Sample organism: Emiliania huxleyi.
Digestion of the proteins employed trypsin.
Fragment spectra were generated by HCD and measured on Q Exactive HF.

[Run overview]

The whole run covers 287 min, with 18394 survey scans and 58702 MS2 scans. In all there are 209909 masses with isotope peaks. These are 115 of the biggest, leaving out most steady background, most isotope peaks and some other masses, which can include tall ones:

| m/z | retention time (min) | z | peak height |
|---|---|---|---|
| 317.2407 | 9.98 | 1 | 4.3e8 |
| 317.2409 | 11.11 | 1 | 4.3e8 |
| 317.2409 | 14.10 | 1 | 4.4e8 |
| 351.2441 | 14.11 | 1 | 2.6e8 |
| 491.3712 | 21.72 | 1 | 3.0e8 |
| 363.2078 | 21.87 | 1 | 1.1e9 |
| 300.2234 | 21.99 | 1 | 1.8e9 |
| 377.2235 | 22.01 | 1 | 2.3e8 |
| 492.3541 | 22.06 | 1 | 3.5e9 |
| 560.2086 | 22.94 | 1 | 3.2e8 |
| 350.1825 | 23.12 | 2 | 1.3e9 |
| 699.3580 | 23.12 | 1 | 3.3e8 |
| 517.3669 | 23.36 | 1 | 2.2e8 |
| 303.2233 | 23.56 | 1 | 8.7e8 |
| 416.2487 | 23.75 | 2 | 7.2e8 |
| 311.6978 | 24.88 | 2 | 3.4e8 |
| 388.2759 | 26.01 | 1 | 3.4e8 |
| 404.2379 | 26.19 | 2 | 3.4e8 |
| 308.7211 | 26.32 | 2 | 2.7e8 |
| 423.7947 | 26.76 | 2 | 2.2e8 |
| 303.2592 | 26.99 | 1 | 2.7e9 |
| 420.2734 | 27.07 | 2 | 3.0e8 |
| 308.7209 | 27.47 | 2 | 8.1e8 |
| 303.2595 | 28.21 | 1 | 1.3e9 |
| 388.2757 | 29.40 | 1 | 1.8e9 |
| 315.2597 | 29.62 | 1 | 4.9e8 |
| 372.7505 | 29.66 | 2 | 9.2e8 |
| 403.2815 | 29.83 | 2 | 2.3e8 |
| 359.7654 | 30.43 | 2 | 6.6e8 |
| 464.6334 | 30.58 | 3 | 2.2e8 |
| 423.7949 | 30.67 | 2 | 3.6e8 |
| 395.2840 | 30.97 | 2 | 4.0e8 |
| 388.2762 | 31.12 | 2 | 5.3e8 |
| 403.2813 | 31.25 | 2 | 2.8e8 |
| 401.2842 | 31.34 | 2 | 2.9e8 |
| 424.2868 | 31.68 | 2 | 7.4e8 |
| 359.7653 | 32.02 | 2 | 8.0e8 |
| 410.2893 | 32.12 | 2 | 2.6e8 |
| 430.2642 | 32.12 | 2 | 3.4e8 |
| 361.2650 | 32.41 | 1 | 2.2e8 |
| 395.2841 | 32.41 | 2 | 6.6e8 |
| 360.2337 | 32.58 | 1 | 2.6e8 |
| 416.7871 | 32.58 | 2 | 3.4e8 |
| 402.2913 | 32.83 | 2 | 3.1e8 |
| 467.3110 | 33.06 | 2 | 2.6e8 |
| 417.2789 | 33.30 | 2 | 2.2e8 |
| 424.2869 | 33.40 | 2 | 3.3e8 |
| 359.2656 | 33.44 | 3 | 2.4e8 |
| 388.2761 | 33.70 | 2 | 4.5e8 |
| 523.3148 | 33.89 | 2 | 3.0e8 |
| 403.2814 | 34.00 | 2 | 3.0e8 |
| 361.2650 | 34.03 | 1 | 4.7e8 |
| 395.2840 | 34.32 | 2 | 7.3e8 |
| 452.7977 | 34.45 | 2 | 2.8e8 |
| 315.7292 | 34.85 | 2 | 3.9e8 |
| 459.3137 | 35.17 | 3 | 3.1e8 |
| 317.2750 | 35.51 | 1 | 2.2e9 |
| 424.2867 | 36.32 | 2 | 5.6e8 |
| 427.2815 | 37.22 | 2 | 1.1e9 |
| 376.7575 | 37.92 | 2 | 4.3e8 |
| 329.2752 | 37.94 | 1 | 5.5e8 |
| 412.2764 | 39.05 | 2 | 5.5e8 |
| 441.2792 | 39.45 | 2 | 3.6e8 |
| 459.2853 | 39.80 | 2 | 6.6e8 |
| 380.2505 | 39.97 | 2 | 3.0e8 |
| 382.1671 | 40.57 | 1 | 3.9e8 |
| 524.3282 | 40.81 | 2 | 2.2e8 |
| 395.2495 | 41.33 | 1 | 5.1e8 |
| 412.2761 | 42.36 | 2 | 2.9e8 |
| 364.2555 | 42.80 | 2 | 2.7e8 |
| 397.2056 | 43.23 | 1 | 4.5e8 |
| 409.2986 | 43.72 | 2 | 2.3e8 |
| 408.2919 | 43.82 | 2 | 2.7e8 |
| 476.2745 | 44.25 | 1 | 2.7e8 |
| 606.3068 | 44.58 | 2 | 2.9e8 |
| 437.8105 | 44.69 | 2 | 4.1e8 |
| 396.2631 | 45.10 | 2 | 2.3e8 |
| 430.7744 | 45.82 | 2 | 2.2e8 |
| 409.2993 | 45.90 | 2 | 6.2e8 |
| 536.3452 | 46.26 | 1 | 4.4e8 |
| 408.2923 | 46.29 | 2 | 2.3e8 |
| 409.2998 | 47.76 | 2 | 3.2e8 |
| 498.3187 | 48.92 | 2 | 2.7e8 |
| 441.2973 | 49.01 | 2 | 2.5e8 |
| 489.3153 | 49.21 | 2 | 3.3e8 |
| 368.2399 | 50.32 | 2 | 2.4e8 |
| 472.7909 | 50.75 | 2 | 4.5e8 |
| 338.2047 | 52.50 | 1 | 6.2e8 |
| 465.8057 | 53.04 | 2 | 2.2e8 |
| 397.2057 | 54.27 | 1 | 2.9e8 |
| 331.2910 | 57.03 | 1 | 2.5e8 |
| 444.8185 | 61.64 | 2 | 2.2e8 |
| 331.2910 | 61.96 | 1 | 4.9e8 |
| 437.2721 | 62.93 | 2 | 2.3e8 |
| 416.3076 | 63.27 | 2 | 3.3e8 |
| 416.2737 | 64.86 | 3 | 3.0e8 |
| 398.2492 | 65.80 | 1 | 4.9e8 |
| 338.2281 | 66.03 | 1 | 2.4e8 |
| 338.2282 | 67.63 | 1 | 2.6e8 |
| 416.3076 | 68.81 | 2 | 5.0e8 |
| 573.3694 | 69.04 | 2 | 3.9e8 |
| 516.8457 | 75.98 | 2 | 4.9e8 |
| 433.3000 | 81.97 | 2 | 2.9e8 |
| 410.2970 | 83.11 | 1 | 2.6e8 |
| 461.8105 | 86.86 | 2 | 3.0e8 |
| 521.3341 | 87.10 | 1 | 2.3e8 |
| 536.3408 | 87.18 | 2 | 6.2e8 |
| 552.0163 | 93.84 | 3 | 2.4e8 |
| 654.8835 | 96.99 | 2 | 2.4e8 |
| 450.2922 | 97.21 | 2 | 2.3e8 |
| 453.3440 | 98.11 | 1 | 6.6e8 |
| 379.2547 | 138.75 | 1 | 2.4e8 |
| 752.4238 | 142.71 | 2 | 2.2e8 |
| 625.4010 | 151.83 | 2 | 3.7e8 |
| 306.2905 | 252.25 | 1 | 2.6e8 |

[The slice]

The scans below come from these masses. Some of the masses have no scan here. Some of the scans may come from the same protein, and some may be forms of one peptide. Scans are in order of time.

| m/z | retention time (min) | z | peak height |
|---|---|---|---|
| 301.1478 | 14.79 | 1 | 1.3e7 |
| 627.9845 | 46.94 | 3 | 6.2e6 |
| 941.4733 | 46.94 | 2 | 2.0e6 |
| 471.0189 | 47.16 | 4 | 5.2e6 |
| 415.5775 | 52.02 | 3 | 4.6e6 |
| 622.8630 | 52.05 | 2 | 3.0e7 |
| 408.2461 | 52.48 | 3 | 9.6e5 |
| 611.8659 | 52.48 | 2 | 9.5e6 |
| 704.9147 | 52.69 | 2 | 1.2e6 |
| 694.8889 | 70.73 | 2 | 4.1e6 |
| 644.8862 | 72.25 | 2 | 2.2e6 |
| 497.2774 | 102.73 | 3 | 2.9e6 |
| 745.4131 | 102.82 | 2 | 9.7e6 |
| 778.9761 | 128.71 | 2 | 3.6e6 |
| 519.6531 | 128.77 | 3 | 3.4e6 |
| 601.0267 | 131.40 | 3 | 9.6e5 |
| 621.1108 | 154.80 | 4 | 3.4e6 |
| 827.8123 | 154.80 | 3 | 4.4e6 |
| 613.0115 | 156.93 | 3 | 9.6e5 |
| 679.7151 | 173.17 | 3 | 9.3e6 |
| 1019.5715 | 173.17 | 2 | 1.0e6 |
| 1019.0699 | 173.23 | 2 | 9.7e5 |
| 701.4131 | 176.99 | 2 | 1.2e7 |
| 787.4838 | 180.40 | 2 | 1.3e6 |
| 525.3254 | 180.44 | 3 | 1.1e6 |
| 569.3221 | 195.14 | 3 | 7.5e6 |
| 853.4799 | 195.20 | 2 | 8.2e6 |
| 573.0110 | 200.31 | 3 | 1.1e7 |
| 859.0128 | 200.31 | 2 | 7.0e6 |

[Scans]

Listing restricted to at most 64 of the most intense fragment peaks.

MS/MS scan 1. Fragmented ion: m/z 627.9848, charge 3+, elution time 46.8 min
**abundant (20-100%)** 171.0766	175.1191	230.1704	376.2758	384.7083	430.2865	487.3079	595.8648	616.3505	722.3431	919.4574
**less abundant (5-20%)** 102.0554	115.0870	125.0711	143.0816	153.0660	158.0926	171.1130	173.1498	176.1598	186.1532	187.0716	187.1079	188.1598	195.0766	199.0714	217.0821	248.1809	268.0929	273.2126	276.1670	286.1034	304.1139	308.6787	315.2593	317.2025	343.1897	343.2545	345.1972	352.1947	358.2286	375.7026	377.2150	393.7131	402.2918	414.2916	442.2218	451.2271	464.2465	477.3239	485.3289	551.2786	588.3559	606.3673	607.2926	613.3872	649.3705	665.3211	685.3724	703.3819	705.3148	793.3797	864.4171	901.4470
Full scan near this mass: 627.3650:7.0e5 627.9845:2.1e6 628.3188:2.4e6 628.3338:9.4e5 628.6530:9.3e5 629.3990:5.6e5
Peptide matches: {"[TMT6plex]-SLGESTDVAAGNSSTTR": "almost certain, 99%"}
Annotation: 175.1191: y1 +R; 276.1670: y2 +T; 377.2150: y3 +T; 464.2465: y4 +S; 551.2786: y5 +S; 665.3211: y6 +N; 722.3431: y7 +G; 793.3797: y8 +A; 864.4171: y9 +A; 317.2025: b1 +[TMT6plex]-S; 430.2865: b2 +L; 487.3079: b3 +G; 616.3505: b4 +E; 703.3819: b5 +S; 919.4574: b7 +TD; 158.0926: y1-NH3; 705.3148: y7-NH3; 685.3724: b5-H2O; 901.4470: b7-H2O; 402.2918: a2; 588.3559: a4; 115.0870: int AA-CO; 143.0816: int AA; 171.1130: int LG; 187.0716: int GE; 199.0714: int ES-H2O; 217.0821: int ES; 286.1034: int STD-H2O; 304.1139: int STD; 102.0554: imm E; 230.1704: whole tag

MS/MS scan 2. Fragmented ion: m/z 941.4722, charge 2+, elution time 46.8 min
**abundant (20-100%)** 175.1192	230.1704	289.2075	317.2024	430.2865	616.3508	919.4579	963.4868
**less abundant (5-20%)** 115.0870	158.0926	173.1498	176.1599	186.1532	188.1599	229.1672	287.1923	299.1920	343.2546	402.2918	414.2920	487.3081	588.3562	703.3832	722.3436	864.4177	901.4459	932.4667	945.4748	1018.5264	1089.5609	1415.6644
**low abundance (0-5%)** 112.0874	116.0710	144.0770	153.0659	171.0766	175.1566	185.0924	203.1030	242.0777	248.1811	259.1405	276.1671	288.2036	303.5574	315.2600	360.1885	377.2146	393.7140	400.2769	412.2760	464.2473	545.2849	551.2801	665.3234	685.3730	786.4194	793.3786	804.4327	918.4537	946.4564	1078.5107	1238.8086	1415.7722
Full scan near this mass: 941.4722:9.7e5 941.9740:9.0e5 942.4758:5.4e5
The same neutral mass as scan 1, in a different charge state and at about the same time. The peaks in common include that scan's y2, y3, y4, y5, y6, y7, y8 and y9.
Peptide matches: {"[TMT6plex]-SLGESTDVAAGNSSTTR": "almost certain, 99%"}
Annotation: 175.1192: y1 +R; 276.1671: y2 +T; 377.2146: y3 +T; 464.2473: y4 +S; 551.2801: y5 +S; 665.3234: y6 +N; 722.3436: y7 +G; 793.3786: y8 +A; 864.4177: y9 +A; 963.4868: y10 +V; 1078.5107: y11 +D; 317.2024: b1 +[TMT6plex]-S; 430.2865: b2 +L; 487.3081: b3 +G; 616.3508: b4 +E; 703.3832: b5 +S; 804.4327: b6 +T; 919.4579: b7 +D; 1018.5264: b8 +V; 1089.5609: b9 +A; 158.0926: y1-NH3; 259.1405: y2-NH3; 360.1885: y3-NH3; 945.4748: y10-H2O; 946.4564: y10-NH3; 412.2760: b2-H2O; 685.3730: b5-H2O; 786.4194: b6-H2O; 901.4459: b7-H2O; 289.2075: a1; 402.2918: a2; 588.3562: a4; 932.4667: parent-H2O++; 185.0924: int TT-H2O; 203.1030: int TT; 112.0874: imm R-NH3; 230.1704: whole tag

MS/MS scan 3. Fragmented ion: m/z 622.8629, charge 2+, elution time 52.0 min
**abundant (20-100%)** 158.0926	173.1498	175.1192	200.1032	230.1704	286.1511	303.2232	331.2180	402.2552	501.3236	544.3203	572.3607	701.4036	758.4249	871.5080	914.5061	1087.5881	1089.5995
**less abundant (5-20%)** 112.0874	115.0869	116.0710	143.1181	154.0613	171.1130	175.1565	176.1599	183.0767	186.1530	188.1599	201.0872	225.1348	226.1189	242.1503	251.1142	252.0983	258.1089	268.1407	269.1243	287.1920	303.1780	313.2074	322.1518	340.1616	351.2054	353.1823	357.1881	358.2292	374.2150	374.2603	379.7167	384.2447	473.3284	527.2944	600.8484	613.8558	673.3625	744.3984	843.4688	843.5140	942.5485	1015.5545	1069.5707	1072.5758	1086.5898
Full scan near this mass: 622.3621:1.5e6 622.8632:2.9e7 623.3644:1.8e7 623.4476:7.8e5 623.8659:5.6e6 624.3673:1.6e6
Peptide matches: {"[TMT6plex]-TAVAEGLAQR": "almost certain, 99%"}
Annotation: 175.1192: y1 +R; 303.1780: y2 +Q; 374.2150: y3 +A; 544.3203: y5 +GL; 673.3625: y6 +E; 744.3984: y7 +A; 843.4688: y8 +V; 914.5061: y9 +A; 331.2180: b1 +[TMT6plex]-T; 402.2552: b2 +A; 501.3236: b3 +V; 572.3607: b4 +A; 701.4036: b5 +E; 758.4249: b6 +G; 871.5080: b7 +L; 942.5485: b8 +A; 158.0926: y1-NH3; 286.1511: y2-NH3; 357.1881: y3-NH3; 527.2944: y5-NH3; 384.2447: b2-H2O; 303.2232: a1; 374.2603: a2; 473.3284: a3; 843.5140: a7; 613.8558: parent-H2O++; 143.1181: int AV-CO; 171.1130: int AV; 183.0767: int AE-H2O; 200.1032: int AQ; 201.0872: int AE; 242.1503: int AVA; 258.1089: int AEG; 112.0874: imm R-NH3; 230.1704: whole tag

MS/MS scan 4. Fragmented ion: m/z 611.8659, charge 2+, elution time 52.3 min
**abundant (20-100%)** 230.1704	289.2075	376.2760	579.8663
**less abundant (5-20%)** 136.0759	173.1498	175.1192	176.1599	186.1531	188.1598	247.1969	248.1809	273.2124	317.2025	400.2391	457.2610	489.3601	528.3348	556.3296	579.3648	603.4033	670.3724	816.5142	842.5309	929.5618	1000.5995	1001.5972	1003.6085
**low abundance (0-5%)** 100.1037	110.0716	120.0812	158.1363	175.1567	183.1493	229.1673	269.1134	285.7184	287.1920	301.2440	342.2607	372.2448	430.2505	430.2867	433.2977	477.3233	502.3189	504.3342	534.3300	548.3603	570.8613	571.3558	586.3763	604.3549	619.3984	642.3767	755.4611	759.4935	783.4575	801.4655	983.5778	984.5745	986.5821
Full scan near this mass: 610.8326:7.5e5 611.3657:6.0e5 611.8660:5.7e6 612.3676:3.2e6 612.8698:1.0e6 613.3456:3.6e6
Peptide matches: {"[TMT6plex]-SM[Oxidation]GVNLK[TMT6plex]": "almost certain, 99%"}
Annotation: 376.2760: y1 +K[TMT6plex]; 489.3601: y2 +L; 603.4033: y3 +N; 759.4935: y5 +GV; 317.2025: b1 +[TMT6plex]-S; 586.3763: y3-NH3; 842.5309: y6-CH4SO; 400.2391: b2-CH4SO; 457.2610: b3-CH4SO; 556.3296: b4-CH4SO; 670.3724: b5-CH4SO; 783.4575: b6-CH4SO; 289.2075: a1; 579.8663: parent-CH4SO++; 230.1704: whole tag

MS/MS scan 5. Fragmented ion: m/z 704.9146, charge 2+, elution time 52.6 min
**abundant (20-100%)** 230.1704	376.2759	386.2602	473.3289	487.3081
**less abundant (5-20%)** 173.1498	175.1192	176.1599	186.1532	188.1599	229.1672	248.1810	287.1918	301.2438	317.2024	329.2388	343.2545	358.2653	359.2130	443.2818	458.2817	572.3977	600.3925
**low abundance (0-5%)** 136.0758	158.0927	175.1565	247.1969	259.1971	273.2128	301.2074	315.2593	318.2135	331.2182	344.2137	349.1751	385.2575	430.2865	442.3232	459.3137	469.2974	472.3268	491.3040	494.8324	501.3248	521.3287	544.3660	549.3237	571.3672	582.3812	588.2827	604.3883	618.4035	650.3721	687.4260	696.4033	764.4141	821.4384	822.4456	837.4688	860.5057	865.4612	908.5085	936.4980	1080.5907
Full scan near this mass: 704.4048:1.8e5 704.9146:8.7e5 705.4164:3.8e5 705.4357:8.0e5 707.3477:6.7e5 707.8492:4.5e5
Peptide matches: {"[TMT6plex]-VGYTNTAPK[TMT6plex]": "almost certain, 99%"}
Annotation: 376.2759: y1 +K[TMT6plex]; 473.3289: y2 +P; 544.3660: y3 +A; 860.5057: y6 +TNT; 1080.5907: y8 +GY; 329.2388: b1 +[TMT6plex]-V; 386.2602: b2 +G; 549.3237: b3 +Y; 650.3721: b4 +T; 764.4141: b5 +N; 865.4612: b6 +T; 936.4980: b7 +A; 301.2438: a1; 358.2653: a2; 521.3287: a3; 837.4688: a6; 908.5085: a7; 696.4033: parent-NH3++; 136.0758: imm Y; 230.1704: whole tag

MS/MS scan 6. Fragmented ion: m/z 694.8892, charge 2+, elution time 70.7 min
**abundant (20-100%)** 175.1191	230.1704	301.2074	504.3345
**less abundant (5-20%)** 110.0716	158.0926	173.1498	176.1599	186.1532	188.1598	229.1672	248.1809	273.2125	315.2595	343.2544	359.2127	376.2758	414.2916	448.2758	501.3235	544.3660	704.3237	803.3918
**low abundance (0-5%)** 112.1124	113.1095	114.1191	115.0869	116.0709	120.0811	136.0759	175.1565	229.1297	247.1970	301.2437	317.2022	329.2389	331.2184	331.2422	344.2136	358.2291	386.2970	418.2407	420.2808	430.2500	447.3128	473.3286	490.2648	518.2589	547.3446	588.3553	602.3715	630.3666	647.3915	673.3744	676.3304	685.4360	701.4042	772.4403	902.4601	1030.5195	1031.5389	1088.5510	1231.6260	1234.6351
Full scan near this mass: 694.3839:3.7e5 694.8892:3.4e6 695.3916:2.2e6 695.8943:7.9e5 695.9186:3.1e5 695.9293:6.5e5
Peptide matches: {"[TMT6plex]-AGC[Carbamidomethyl]GEVVQLAR": "highly likely, 90%"}
Annotation: 175.1191: y1 +R; 685.4360: y6; 1031.5389: y9 +C[Carbamidomethyl]GE; 1088.5510: y10 +G; 301.2074: b1 +[TMT6plex]-A; 358.2291: b2 +G; 518.2589: b3 +C[Carbamidomethyl]; 704.3237: b5 +GE; 803.3918: b6 +V; 902.4601: b7 +V; 1030.5195: b8 +Q; 158.0926: y1-NH3; 229.1297: y2-NH3; 273.2125: a1; 490.2648: a3; 676.3304: a5; 230.1704: whole tag

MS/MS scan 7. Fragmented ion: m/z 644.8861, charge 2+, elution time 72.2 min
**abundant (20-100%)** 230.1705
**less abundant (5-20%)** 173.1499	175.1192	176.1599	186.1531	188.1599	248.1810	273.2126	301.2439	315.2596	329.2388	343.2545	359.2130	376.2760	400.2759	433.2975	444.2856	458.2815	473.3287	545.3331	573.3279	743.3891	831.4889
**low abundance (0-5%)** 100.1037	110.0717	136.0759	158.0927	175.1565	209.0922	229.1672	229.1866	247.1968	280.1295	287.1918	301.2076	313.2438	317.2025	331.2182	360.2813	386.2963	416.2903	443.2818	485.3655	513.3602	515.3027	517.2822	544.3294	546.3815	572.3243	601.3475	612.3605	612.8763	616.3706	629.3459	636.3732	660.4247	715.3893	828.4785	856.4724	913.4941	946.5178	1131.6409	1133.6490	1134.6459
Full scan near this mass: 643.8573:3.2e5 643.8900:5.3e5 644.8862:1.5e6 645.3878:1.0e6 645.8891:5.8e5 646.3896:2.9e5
Peptide matches: {"[TMT6plex]-LDGNNIGK[TMT6plex]": "almost certain, 99%"}
Annotation: 376.2760: y1 +K[TMT6plex]; 433.2975: y2 +G; 546.3815: y3 +I; 660.4247: y4 +N; 831.4889: y6 +GN; 946.5178: y7 +D; 343.2545: b1 +[TMT6plex]-L; 458.2815: b2 +D; 515.3027: b3 +G; 629.3459: b4 +N; 743.3891: b5 +N; 856.4724: b6 +I; 913.4941: b7 +G; 315.2596: a1; 601.3475: a4; 715.3893: a5; 828.4785: a6; 636.3732: parent-NH3++; 230.1705: whole tag

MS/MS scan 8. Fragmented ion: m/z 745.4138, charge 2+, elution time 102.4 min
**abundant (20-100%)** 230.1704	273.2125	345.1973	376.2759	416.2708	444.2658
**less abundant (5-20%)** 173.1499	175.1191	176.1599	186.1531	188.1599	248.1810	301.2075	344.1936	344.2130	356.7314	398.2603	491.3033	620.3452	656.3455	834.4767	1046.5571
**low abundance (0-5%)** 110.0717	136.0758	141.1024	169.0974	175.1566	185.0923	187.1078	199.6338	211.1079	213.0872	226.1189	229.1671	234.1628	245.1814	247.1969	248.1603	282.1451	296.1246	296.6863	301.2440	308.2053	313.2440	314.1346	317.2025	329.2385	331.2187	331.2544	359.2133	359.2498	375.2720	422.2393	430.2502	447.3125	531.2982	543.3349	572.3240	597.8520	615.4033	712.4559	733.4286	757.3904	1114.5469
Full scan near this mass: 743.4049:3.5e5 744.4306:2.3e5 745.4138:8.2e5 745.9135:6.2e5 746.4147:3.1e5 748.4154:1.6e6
Peptide matches: {"[TMT6plex]-DVPDTLEDK[TMT6plex]": "almost certain, 99%"}
Annotation: 376.2759: y1 +K[TMT6plex]; 491.3033: y2 +D; 620.3452: y3 +E; 733.4286: y4 +L; 834.4767: y5 +T; 1046.5571: y7 +PD; 345.1973: b1 +[TMT6plex]-D; 444.2658: b2 +V; 656.3455: b4 +PD; 757.3904: b5 +T; 1114.5469: b8 +LED; 359.2498: y1-NH3; 317.2025: a1; 416.2708: a2; 185.0923: int PD-CO; 213.0872: int PD; 296.1246: int PDT-H2O; 314.1346: int PDT; 230.1704: whole tag

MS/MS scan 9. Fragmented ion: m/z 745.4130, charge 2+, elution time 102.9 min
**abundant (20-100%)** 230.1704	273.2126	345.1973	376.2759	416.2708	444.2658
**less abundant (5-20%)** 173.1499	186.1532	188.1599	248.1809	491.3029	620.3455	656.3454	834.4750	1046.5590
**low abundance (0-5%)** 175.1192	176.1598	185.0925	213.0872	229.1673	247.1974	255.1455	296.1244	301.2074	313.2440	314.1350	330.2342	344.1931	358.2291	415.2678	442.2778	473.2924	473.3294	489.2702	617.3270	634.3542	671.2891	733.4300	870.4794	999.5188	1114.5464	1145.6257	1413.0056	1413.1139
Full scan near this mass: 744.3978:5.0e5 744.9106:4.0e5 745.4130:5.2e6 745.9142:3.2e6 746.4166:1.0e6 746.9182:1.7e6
Same precursor as scan 8. The peaks in common include scan 8's b4, b8, y1, y2, y3, y4, y5 and y7.
Peptide matches: {"[TMT6plex]-DVPDTLEDK[TMT6plex]": "almost certain, 99%"}
Annotation: 376.2759: y1 +K[TMT6plex]; 491.3029: y2 +D; 620.3455: y3 +E; 733.4300: y4 +L; 834.4750: y5 +T; 1046.5590: y7 +PD; 1145.6257: y8 +V; 345.1973: b1 +[TMT6plex]-D; 444.2658: b2 +V; 656.3454: b4 +PD; 870.4794: b6 +TL; 999.5188: b7 +E; 1114.5464: b8 +D; 473.2924: y2-H2O; 416.2708: a2; 185.0925: int PD-CO; 213.0872: int PD; 296.1244: int PDT-H2O; 314.1350: int PDT; 671.2891: int PDTLED; 230.1704: whole tag

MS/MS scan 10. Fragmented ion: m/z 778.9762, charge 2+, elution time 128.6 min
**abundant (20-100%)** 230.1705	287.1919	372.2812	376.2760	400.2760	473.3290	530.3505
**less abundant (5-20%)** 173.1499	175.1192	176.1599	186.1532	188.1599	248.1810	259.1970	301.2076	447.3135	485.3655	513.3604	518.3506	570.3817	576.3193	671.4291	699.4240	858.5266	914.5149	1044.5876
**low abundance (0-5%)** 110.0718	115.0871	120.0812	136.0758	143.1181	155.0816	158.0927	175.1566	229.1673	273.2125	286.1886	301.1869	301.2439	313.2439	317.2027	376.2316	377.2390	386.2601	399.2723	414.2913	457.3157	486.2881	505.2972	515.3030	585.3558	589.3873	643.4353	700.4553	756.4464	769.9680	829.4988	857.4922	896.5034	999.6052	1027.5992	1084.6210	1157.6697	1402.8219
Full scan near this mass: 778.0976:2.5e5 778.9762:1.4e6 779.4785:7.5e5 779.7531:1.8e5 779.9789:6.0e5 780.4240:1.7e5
Peptide matches: {"[TMT6plex]-GLIGEGTGIGPK[TMT6plex]": "almost certain, 99%"}
Annotation: 376.2760: y1 +K[TMT6plex]; 473.3290: y2 +P; 530.3505: y3 +G; 643.4353: y4 +I; 700.4553: y5 +G; 858.5266: y7 +GT; 1044.5876: y9 +GE; 1157.6697: y10 +I; 287.1919: b1 +[TMT6plex]-G; 400.2760: b2 +L; 513.3604: b3 +I; 570.3817: b4 +G; 699.4240: b5 +E; 756.4464: b6 +G; 857.4922: b7 +T; 914.5149: b8 +G; 1027.5992: b9 +I; 1084.6210: b10 +G; 896.5034: b8-H2O; 259.1970: a1; 372.2812: a2; 485.3655: a3; 671.4291: a5; 829.4988: a7; 999.6052: a9; 769.9680: parent-H2O++; 155.0816: int GP; 230.1705: whole tag

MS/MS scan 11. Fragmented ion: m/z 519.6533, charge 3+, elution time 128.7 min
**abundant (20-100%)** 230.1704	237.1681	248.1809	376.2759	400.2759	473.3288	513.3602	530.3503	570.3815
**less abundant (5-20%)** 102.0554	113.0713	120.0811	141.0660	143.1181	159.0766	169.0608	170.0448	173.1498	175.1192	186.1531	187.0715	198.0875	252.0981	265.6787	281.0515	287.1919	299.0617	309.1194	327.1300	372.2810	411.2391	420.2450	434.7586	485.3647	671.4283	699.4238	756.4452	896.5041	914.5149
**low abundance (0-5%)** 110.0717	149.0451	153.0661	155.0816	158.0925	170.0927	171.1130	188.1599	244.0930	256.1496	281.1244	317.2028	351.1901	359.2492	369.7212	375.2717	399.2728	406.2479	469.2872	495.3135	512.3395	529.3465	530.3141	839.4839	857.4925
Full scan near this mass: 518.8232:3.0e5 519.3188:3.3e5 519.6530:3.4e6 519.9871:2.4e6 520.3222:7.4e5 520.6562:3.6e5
The same neutral mass as scan 10, in a different charge state and at about the same time. The peaks in common include scan 10's b4, b5, b6, b7, b8, y1, y2 and y3.
Peptide matches: {"[TMT6plex]-GLIGEGTGIGPK[TMT6plex]": "almost certain, 99%"}
Annotation: 376.2759: y1 +K[TMT6plex]; 473.3288: y2 +P; 237.1681: y2++; 530.3503: y3 +G; 265.6787: y3++; 287.1919: b1 +[TMT6plex]-G; 400.2759: b2 +L; 513.3602: b3 +I; 570.3815: b4 +G; 699.4238: b5 +E; 756.4452: b6 +G; 857.4925: b7 +T; 914.5149: b8 +G; 359.2492: y1-NH3; 512.3395: y3-H2O; 839.4839: b7-H2O; 896.5041: b8-H2O; 372.2810: a2; 485.3647: a3; 671.4283: a5; 141.0660: int GT-H2O; 143.1181: int IG-CO; 155.0816: int GP; 159.0766: int GT; 169.0608: int GE-H2O; 171.1130: int IG; 187.0715: int GE; 244.0930: int GEG; 102.0554: imm E; 230.1704: whole tag

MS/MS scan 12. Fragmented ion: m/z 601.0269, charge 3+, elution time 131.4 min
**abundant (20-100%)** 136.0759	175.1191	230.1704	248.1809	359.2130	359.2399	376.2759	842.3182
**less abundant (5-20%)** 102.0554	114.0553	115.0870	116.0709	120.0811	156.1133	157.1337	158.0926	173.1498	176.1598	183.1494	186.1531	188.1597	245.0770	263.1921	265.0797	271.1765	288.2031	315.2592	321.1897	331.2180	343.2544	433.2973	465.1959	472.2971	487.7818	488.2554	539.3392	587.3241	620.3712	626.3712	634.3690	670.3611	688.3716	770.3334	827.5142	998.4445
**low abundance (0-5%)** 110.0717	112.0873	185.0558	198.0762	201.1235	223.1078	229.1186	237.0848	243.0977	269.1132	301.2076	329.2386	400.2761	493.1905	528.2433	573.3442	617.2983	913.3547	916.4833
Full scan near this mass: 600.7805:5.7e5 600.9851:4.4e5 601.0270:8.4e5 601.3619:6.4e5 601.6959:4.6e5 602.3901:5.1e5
Peptide matches: {"[TMT6plex]-EEEK[TMT6plex]PPVFVLR": "almost certain, 99%"}
Annotation: 175.1191: y1 +R; 288.2031: y2 +L; 827.5142: y7; 359.2130: b1 +[TMT6plex]-E; 488.2554: b2 +E; 617.2983: b3 +E; 487.7818: b4++ +K[TMT6plex]; 634.3690: b7++ +PPV; 158.0926: y1-NH3; 271.1765: y2-NH3; 331.2180: a1; 102.0554: imm E; 112.0873: imm R-NH3; 120.0811: imm F; 230.1704: whole tag

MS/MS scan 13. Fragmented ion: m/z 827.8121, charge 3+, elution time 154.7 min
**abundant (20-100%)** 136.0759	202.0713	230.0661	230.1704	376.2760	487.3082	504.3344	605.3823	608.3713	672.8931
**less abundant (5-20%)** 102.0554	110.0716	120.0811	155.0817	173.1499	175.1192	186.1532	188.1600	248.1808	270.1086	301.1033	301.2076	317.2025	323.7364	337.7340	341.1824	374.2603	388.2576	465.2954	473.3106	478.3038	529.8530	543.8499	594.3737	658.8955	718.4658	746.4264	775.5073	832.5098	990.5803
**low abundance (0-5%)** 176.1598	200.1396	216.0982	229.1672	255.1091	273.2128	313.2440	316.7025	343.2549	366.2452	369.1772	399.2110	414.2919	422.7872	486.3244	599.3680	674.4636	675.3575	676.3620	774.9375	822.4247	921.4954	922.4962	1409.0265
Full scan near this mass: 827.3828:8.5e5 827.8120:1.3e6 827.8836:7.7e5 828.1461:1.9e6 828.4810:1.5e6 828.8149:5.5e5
Peptide matches: {"[TMT6plex]-SK[TMT6plex]TPTLEEFGTNLTQK[TMT6plex]": "almost certain, 99%"}
Annotation: 376.2760: y1 +K[TMT6plex]; 504.3344: y2 +Q; 605.3823: y3 +T; 718.4658: y4 +L; 832.5098: y5 +N; 990.5803: y7 +GT; 317.2025: b1 +[TMT6plex]-S; 674.4636: b2 +K[TMT6plex]; 337.7340: b2++; 775.5073: b3 +T; 388.2576: b3++; 487.3082: b5++ +PT; 543.8499: b6++ +L; 608.3713: b7++ +E; 672.8931: b8++ +E; 746.4264: b9++ +F; 774.9375: b10++ +G; 486.3244: y2-H2O; 478.3038: b5-H2O++; 599.3680: b7-H2O++; 216.0982: int TN; 102.0554: imm E; 120.0811: imm F; 230.1704: whole tag

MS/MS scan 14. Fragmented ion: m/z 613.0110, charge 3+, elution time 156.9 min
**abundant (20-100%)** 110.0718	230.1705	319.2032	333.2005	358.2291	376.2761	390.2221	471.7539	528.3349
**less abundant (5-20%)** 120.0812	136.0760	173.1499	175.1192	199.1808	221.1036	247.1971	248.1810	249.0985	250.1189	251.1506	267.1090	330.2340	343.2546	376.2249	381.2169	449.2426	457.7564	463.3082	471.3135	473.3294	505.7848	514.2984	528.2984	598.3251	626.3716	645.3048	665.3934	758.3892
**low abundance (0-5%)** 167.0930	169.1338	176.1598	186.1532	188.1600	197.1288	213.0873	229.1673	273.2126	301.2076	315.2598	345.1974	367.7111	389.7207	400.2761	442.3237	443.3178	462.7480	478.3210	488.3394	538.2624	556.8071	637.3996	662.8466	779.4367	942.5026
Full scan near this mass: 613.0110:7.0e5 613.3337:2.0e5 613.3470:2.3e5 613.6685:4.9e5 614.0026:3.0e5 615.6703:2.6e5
Peptide matches: {"[TMT6plex]-QLGHNYIGTEHLLL": "almost certain, 98%"}
Annotation: 358.2291: b1 +[TMT6plex]-Q; 471.3135: b2 +L; 528.3349: b3 +G; 665.3934: b4 +H; 333.2005: b4++; 779.4367: b5 +N; 390.2221: b5++; 942.5026: b6 +Y; 471.7539: b6++; 528.2984: b7++ +I; 556.8071: b8++ +G; 381.2169: b5-H2O++; 462.7480: b6-H2O++; 598.3251: b9-H2O++; 662.8466: b10-H2O++; 330.2340: a1; 443.3178: a2; 637.3996: a4; 249.0985: int EH-H2O; 251.1506: int HL; 267.1090: int EH; 110.0718: imm H; 136.0760: imm Y; 230.1705: whole tag

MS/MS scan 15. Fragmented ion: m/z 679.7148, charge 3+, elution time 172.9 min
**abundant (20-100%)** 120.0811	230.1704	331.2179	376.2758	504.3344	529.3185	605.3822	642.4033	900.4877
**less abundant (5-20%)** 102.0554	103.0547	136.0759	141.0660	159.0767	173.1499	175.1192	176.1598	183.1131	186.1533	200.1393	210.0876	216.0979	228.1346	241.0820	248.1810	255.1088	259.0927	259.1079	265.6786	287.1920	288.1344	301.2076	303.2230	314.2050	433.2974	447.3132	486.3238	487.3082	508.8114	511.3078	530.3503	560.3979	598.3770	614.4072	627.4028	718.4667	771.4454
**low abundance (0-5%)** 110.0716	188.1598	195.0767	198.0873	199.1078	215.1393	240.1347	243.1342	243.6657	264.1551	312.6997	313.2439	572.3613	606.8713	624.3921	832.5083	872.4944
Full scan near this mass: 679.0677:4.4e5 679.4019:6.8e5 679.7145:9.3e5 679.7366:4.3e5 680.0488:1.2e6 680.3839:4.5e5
Against scan 13, this peptide measures about 444.29 Da lighter. Recurring here: scan 13's y1, y2, y3, y4 and y5. Shifted by that mass: that scan's b3 to 331.2179 (b1 here).
Peptide matches: {"[TMT6plex]-TPTLEEFGTNLTQK[TMT6plex]": "almost certain, 99%"}
Annotation: 376.2758: y1 +K[TMT6plex]; 504.3344: y2 +Q; 605.3822: y3 +T; 718.4667: y4 +L; 832.5083: y5 +N; 331.2179: b1 +[TMT6plex]-T; 529.3185: b3 +PT; 642.4033: b4 +L; 771.4454: b5 +E; 900.4877: b6 +E; 486.3238: y2-H2O; 487.3082: y2-NH3; 511.3078: b3-H2O; 624.3921: b4-H2O; 303.2230: a1; 614.4072: a4; 872.4944: a6; 141.0660: int GT-H2O; 159.0767: int GT; 198.0873: int TN-H2O; 199.1078: int PT; 200.1393: int NL-CO; 215.1393: int TL; 216.0979: int TN; 228.1346: int NL; 241.0820: int EE-H2O; 243.1342: int LE; 259.0927: int EE; 102.0554: imm E; 120.0811: imm F; 230.1704: whole tag

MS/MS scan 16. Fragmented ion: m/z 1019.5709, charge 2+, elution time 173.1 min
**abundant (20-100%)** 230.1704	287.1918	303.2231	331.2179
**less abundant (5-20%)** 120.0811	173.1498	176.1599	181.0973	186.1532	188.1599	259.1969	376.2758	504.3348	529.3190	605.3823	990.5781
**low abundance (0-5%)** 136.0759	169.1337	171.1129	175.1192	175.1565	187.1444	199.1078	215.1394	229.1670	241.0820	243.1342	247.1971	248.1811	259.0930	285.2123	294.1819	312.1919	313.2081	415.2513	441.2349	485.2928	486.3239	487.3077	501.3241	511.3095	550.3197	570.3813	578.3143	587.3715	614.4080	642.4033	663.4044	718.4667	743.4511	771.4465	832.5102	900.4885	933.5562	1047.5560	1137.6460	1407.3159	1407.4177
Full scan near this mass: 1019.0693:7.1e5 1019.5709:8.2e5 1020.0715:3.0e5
Peptide matches: {"[TMT6plex]-TPTLEEFGTNLTQK[TMT6plex] via the M+1 peak": "almost certain, 99%"}
Annotation: 376.2758: y1 +K[TMT6plex]; 504.3348: y2 +Q; 605.3823: y3 +T; 718.4667: y4 +L; 832.5102: y5 +N; 933.5562: y6 +T; 990.5781: y7 +G; 1137.6460: y8 +F; 331.2179: b1 +[TMT6plex]-T; 529.3190: b3 +PT; 642.4033: b4 +L; 771.4465: b5 +E; 900.4885: b6 +E; 1047.5560: b7 +F; 486.3239: y2-H2O; 487.3077: y2-NH3; 587.3715: y3-H2O; 511.3095: b3-H2O; 303.2231: a1; 501.3241: a3; 614.4080: a4; 743.4511: a5; 294.1819: int PTL-H2O; 312.1919: int PTL; 441.2349: int PTLE; 120.0811: imm F; 230.1704: whole tag

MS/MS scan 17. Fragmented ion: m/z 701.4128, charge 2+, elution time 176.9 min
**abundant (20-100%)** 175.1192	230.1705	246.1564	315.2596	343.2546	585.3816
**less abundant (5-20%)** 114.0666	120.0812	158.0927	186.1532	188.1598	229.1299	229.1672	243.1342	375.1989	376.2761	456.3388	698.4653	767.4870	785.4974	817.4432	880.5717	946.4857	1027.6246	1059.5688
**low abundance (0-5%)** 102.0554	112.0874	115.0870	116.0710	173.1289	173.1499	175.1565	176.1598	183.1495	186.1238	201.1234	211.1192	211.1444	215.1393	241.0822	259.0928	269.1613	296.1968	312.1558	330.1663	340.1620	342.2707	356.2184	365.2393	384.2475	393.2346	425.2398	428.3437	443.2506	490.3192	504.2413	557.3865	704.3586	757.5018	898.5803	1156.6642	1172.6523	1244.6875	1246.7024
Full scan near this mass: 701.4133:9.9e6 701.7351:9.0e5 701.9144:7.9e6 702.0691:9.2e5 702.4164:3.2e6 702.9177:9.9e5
Peptide matches: {"[TMT6plex]-ILELSLEEAR": "almost certain, 99%"}
Annotation: 175.1192: y1 +R; 246.1564: y2 +A; 375.1989: y3 +E; 504.2413: y4 +E; 704.3586: y6 +SL; 817.4432: y7 +L; 946.4857: y8 +E; 1059.5688: y9 +L; 343.2546: b1 +[TMT6plex]-I; 456.3388: b2 +L; 585.3816: b3 +E; 698.4653: b4 +L; 785.4974: b5 +S; 898.5803: b6 +L; 1027.6246: b7 +E; 1156.6642: b8 +E; 158.0927: y1-NH3; 229.1299: y2-NH3; 767.4870: b5-H2O; 880.5717: b6-H2O; 315.2596: a1; 428.3437: a2; 557.3865: a3; 757.5018: a5; 173.1289: int LS-CO; 201.1234: int LS; 215.1393: int LE-CO; 241.0822: int EE-H2O; 243.1342: int LE; 259.0928: int EE; 312.1558: int ELS-H2O; 330.1663: int ELS; 356.2184: int LEL; 443.2506: int LELS; 102.0554: imm E; 112.0874: imm R-NH3; 230.1705: whole tag

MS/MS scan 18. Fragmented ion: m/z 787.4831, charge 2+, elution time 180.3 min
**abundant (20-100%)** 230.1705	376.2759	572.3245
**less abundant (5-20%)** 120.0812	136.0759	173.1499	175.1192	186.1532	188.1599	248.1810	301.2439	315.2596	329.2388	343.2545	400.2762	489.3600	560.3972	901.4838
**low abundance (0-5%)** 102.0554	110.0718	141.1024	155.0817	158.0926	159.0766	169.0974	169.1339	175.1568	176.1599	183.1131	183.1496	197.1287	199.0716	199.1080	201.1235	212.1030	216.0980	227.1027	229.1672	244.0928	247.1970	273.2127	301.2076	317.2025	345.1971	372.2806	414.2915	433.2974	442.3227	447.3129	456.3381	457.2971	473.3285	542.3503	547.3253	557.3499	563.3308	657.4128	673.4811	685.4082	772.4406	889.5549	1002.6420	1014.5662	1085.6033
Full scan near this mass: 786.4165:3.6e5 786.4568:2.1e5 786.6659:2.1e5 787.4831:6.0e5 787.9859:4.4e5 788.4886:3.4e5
Peptide matches: {"[TMT6plex]-VAGDLSELALK[TMT6plex]": "almost certain, 99%"}
Annotation: 376.2759: y1 +K[TMT6plex]; 489.3600: y2 +L; 560.3972: y3 +A; 673.4811: y4 +L; 889.5549: y6 +SE; 1002.6420: y7 +L; 329.2388: b1 +[TMT6plex]-V; 400.2762: b2 +A; 457.2971: b3 +G; 572.3245: b4 +D; 685.4082: b5 +L; 772.4406: b6 +S; 901.4838: b7 +E; 1014.5662: b8 +L; 1085.6033: b9 +A; 301.2439: a1; 372.2806: a2; 657.4128: a5; 244.0928: int AGD; 102.0554: imm E; 230.1705: whole tag

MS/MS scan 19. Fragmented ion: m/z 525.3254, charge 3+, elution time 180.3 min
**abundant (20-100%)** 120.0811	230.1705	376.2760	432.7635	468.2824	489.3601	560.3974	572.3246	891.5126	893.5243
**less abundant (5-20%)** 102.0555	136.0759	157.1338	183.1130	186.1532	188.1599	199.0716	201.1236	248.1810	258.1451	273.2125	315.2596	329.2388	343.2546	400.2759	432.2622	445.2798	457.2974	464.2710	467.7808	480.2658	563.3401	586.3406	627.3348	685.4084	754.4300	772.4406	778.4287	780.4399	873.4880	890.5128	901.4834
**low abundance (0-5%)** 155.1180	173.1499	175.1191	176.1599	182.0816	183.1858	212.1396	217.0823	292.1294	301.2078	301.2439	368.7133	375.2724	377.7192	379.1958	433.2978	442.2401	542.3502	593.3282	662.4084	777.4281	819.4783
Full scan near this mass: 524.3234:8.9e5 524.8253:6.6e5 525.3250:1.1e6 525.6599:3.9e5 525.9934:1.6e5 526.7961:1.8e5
The same neutral mass as scan 18, in a different charge state and at about the same time. Shared peaks include that scan's b3, b4, b5, b6, b7, y1, y2 and y3.
Peptide matches: {"[TMT6plex]-VAGDLSELALK[TMT6plex]": "almost certain, 99%"}
Annotation: 376.2760: y1 +K[TMT6plex]; 489.3601: y2 +L; 560.3974: y3 +A; 445.2798: y6++ +SEL; 329.2388: b1 +[TMT6plex]-V; 400.2759: b2 +A; 457.2974: b3 +G; 572.3246: b4 +D; 685.4084: b5 +L; 772.4406: b6 +S; 901.4834: b7 +E; 754.4300: b6-H2O; 301.2439: a1; 873.4880: a7; 102.0555: imm E; 230.1705: whole tag

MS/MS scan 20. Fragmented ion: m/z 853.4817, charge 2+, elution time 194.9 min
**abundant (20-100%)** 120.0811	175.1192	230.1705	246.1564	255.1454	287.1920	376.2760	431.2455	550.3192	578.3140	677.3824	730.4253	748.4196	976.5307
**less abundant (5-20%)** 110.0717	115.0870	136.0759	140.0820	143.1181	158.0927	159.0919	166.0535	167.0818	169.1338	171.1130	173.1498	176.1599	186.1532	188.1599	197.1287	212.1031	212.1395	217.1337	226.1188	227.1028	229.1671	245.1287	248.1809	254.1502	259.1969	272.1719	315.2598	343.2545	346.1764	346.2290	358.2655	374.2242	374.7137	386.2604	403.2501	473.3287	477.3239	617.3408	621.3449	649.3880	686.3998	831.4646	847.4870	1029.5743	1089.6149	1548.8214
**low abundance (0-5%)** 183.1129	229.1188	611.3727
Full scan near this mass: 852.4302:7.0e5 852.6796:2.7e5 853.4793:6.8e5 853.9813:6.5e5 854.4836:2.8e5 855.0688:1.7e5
Peptide matches: {"[TMT6plex]-GSGFVAVEIPFTPR": "almost certain, 99%"}
Annotation: 175.1192: y1 +R; 272.1719: y2 +P; 617.3408: y5 +PFT; 730.4253: y6 +I; 1029.5743: y9 +AVE; 287.1920: b1 +[TMT6plex]-G; 374.2242: b2 +S; 431.2455: b3 +G; 578.3140: b4 +F; 677.3824: b5 +V; 748.4196: b6 +A; 847.4870: b7 +V; 976.5307: b8 +E; 1089.6149: b9 +I; 158.0927: y1-NH3; 255.1454: y2-NH3; 259.1969: a1; 346.2290: a2; 403.2501: a3; 550.3192: a4; 649.3880: a5; 143.1181: int VA-CO; 171.1130: int VA; 217.1337: int PF-CO; 229.1188: int VE; 245.1287: int PF; 346.1764: int PFT; 120.0811: imm F; 230.1705: whole tag

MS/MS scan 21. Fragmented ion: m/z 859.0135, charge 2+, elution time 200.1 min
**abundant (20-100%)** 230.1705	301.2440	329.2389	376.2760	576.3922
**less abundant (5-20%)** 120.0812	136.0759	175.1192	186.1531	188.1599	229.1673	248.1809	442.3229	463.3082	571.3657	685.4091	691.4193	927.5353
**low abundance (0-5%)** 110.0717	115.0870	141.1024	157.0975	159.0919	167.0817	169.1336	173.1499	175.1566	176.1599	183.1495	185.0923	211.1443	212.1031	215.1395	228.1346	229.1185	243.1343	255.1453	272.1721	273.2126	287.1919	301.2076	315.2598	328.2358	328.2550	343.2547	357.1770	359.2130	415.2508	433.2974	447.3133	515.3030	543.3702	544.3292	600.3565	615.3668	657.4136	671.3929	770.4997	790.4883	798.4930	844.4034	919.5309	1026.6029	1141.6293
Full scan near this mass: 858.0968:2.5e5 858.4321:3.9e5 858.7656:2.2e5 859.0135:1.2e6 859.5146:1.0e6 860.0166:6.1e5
Peptide matches: {"[TMT6plex]-VLENLEVDLSK[TMT6plex]": "almost certain, 99%"}
Annotation: 376.2760: y1 +K[TMT6plex]; 463.3082: y2 +S; 576.3922: y3 +L; 691.4193: y4 +D; 790.4883: y5 +V; 919.5309: y6 +E; 329.2389: b1 +[TMT6plex]-V; 442.3229: b2 +L; 571.3657: b3 +E; 685.4091: b4 +N; 798.4930: b5 +L; 927.5353: b6 +E; 1026.6029: b7 +V; 1141.6293: b8 +D; 301.2440: a1; 543.3702: a3; 657.4136: a4; 770.4997: a5; 215.1395: int LE-CO; 228.1346: int NL; 229.1185: int EV; 243.1343: int LE; 357.1770: int LEN; 230.1705: whole tag

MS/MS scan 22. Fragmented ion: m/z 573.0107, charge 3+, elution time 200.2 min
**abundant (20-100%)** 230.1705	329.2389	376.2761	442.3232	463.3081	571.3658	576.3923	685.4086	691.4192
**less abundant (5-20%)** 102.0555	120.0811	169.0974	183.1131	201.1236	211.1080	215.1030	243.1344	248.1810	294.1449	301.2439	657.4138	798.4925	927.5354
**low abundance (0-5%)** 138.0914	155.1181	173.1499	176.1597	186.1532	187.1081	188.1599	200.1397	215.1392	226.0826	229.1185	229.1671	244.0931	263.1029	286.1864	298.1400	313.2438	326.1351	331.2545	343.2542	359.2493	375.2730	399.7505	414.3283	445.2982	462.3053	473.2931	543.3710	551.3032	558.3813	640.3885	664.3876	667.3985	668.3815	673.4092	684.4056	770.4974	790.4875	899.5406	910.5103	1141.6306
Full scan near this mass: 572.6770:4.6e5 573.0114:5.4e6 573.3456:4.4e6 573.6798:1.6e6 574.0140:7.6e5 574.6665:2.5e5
Same neutral mass as scan 21, in a different charge state and at about the same time. Shared peaks include scan 21's b5, b6, b8, y1, y2, y3, y4 and y5.
Peptide matches: {"[TMT6plex]-VLENLEVDLSK[TMT6plex]": "almost certain, 99%"}
Annotation: 376.2761: y1 +K[TMT6plex]; 463.3081: y2 +S; 576.3923: y3 +L; 691.4192: y4 +D; 790.4875: y5 +V; 329.2389: b1 +[TMT6plex]-V; 442.3232: b2 +L; 571.3658: b3 +E; 685.4086: b4 +N; 798.4925: b5 +L; 927.5354: b6 +E; 1141.6306: b8 +VD; 359.2493: y1-NH3; 445.2982: y2-H2O; 558.3813: y3-H2O; 673.4092: y4-H2O; 667.3985: b4-H2O; 668.3815: b4-NH3; 910.5103: b6-NH3; 301.2439: a1; 414.3283: a2; 543.3710: a3; 657.4138: a4; 770.4974: a5; 899.5406: a6; 183.1131: int LS-H2O; 187.1081: int VD-CO; 201.1236: int LS; 211.1080: int EV-H2O; 215.1030: int VD; 215.1392: int LE-CO; 226.0826: int EN-H2O; 229.1185: int EV; 243.1344: int LE; 244.0931: int EN; 102.0555: imm E; 230.1705: whole tag

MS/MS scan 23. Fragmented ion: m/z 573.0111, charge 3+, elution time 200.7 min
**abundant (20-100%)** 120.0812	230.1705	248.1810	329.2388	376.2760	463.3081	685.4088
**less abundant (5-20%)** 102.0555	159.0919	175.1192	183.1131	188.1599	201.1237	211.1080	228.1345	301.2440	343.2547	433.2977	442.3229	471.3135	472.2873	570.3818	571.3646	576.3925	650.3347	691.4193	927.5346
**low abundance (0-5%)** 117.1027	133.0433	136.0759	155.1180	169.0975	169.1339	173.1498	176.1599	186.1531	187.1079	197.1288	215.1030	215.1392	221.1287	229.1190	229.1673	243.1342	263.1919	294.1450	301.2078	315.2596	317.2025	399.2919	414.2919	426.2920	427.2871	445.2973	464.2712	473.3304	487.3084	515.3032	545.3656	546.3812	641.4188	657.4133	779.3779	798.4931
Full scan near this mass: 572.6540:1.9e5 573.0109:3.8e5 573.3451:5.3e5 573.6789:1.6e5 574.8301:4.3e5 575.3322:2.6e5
Same neutral mass as scan 21, in a different charge state. The peaks in common include that scan's b3, b4, b5, b6, y1, y2, y3 and y4.
Peptide matches: {"[TMT6plex]-VLENLEVDLSK[TMT6plex]": "almost certain, 99%"}
Annotation: 376.2760: y1 +K[TMT6plex]; 463.3081: y2 +S; 576.3925: y3 +L; 691.4193: y4 +D; 329.2388: b1 +[TMT6plex]-V; 442.3229: b2 +L; 571.3646: b3 +E; 685.4088: b4 +N; 798.4931: b5 +L; 927.5346: b6 +E; 445.2973: y2-H2O; 301.2440: a1; 657.4133: a4; 102.0555: imm E; 230.1705: whole tag

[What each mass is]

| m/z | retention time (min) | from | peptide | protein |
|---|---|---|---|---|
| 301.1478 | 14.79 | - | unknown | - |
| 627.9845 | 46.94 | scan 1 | [TMT6plex]-SLGESTDVAAGNSSTTR | clpC |
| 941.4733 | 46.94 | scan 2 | [TMT6plex]-SLGESTDVAAGNSSTTR | clpC |
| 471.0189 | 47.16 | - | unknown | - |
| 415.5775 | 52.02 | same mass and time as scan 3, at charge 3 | [TMT6plex]-TAVAEGLAQR | clpC |
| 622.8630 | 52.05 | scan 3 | [TMT6plex]-TAVAEGLAQR | clpC |
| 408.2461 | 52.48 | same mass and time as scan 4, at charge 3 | [TMT6plex]-SM[Oxidation]GVNLK[TMT6plex] | clpC |
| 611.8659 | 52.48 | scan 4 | [TMT6plex]-SM[Oxidation]GVNLK[TMT6plex] | clpC |
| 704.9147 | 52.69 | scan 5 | [TMT6plex]-VGYTNTAPK[TMT6plex] | Uncharacterized protein (A0A7S3WA64) |
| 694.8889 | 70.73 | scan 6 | [TMT6plex]-AGC[Carbamidomethyl]GEVVQLAR | Uncharacterized protein (A0A7S3WA64) |
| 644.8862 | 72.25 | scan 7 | [TMT6plex]-LDGNNIGK[TMT6plex] | Uncharacterized protein (A0A7S3WA64) |
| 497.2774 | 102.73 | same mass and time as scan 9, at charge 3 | [TMT6plex]-DVPDTLEDK[TMT6plex] | clpC |
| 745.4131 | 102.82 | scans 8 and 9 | [TMT6plex]-DVPDTLEDK[TMT6plex] | clpC |
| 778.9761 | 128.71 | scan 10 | [TMT6plex]-GLIGEGTGIGPK[TMT6plex] | clpC |
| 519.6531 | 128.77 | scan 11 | [TMT6plex]-GLIGEGTGIGPK[TMT6plex] | clpC |
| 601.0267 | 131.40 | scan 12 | [TMT6plex]-EEEK[TMT6plex]PPVFVLR | Uncharacterized protein (A0A7S3WA64) |
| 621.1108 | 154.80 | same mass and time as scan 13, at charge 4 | [TMT6plex]-SK[TMT6plex]TPTLEEFGTNLTQK[TMT6plex] | clpC |
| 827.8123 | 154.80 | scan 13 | [TMT6plex]-SK[TMT6plex]TPTLEEFGTNLTQK[TMT6plex] | clpC |
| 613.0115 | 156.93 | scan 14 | [TMT6plex]-QLGHNYIGTEHLLL | clpC |
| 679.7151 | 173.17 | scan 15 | [TMT6plex]-TPTLEEFGTNLTQK[TMT6plex] | clpC |
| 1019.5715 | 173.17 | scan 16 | [TMT6plex]-TPTLEEFGTNLTQK[TMT6plex] via the M+1 peak | clpC |
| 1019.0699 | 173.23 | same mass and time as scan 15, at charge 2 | [TMT6plex]-TPTLEEFGTNLTQK[TMT6plex] | clpC |
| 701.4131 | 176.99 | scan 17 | [TMT6plex]-ILELSLEEAR | clpC |
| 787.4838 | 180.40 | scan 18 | [TMT6plex]-VAGDLSELALK[TMT6plex] | Uncharacterized protein (A0A7S3WA64) |
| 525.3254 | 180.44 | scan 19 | [TMT6plex]-VAGDLSELALK[TMT6plex] | Uncharacterized protein (A0A7S3WA64) |
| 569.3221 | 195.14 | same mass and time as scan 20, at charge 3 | [TMT6plex]-GSGFVAVEIPFTPR | clpC |
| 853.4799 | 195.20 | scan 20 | [TMT6plex]-GSGFVAVEIPFTPR | clpC |
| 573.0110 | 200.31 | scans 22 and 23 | [TMT6plex]-VLENLEVDLSK[TMT6plex] | clpC |
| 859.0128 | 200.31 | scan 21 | [TMT6plex]-VLENLEVDLSK[TMT6plex] | clpC |

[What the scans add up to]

- Scans 1, 2, 3, 4, 8, 9, 10, 11, 13, 14, 15, 16, 17, 20, 21, 22 and 23: 11 peptides of Clp protease ATP binding subunit (clpC, Q4G3D0). These scans cover residues 36-47, 51-57, 70-83, 87-110, 123-133, 141-173, 215-224 and 229-237 of its 817 residues.
- Scans 5, 6, 7, 12, 18 and 19: 5 peptides of Uncharacterized protein (EHUX00137_LOCUS15167, A0A7S3WA64). These scans cover residues 40-50, 112-122, 169-176 and 191-210 of its 270 residues.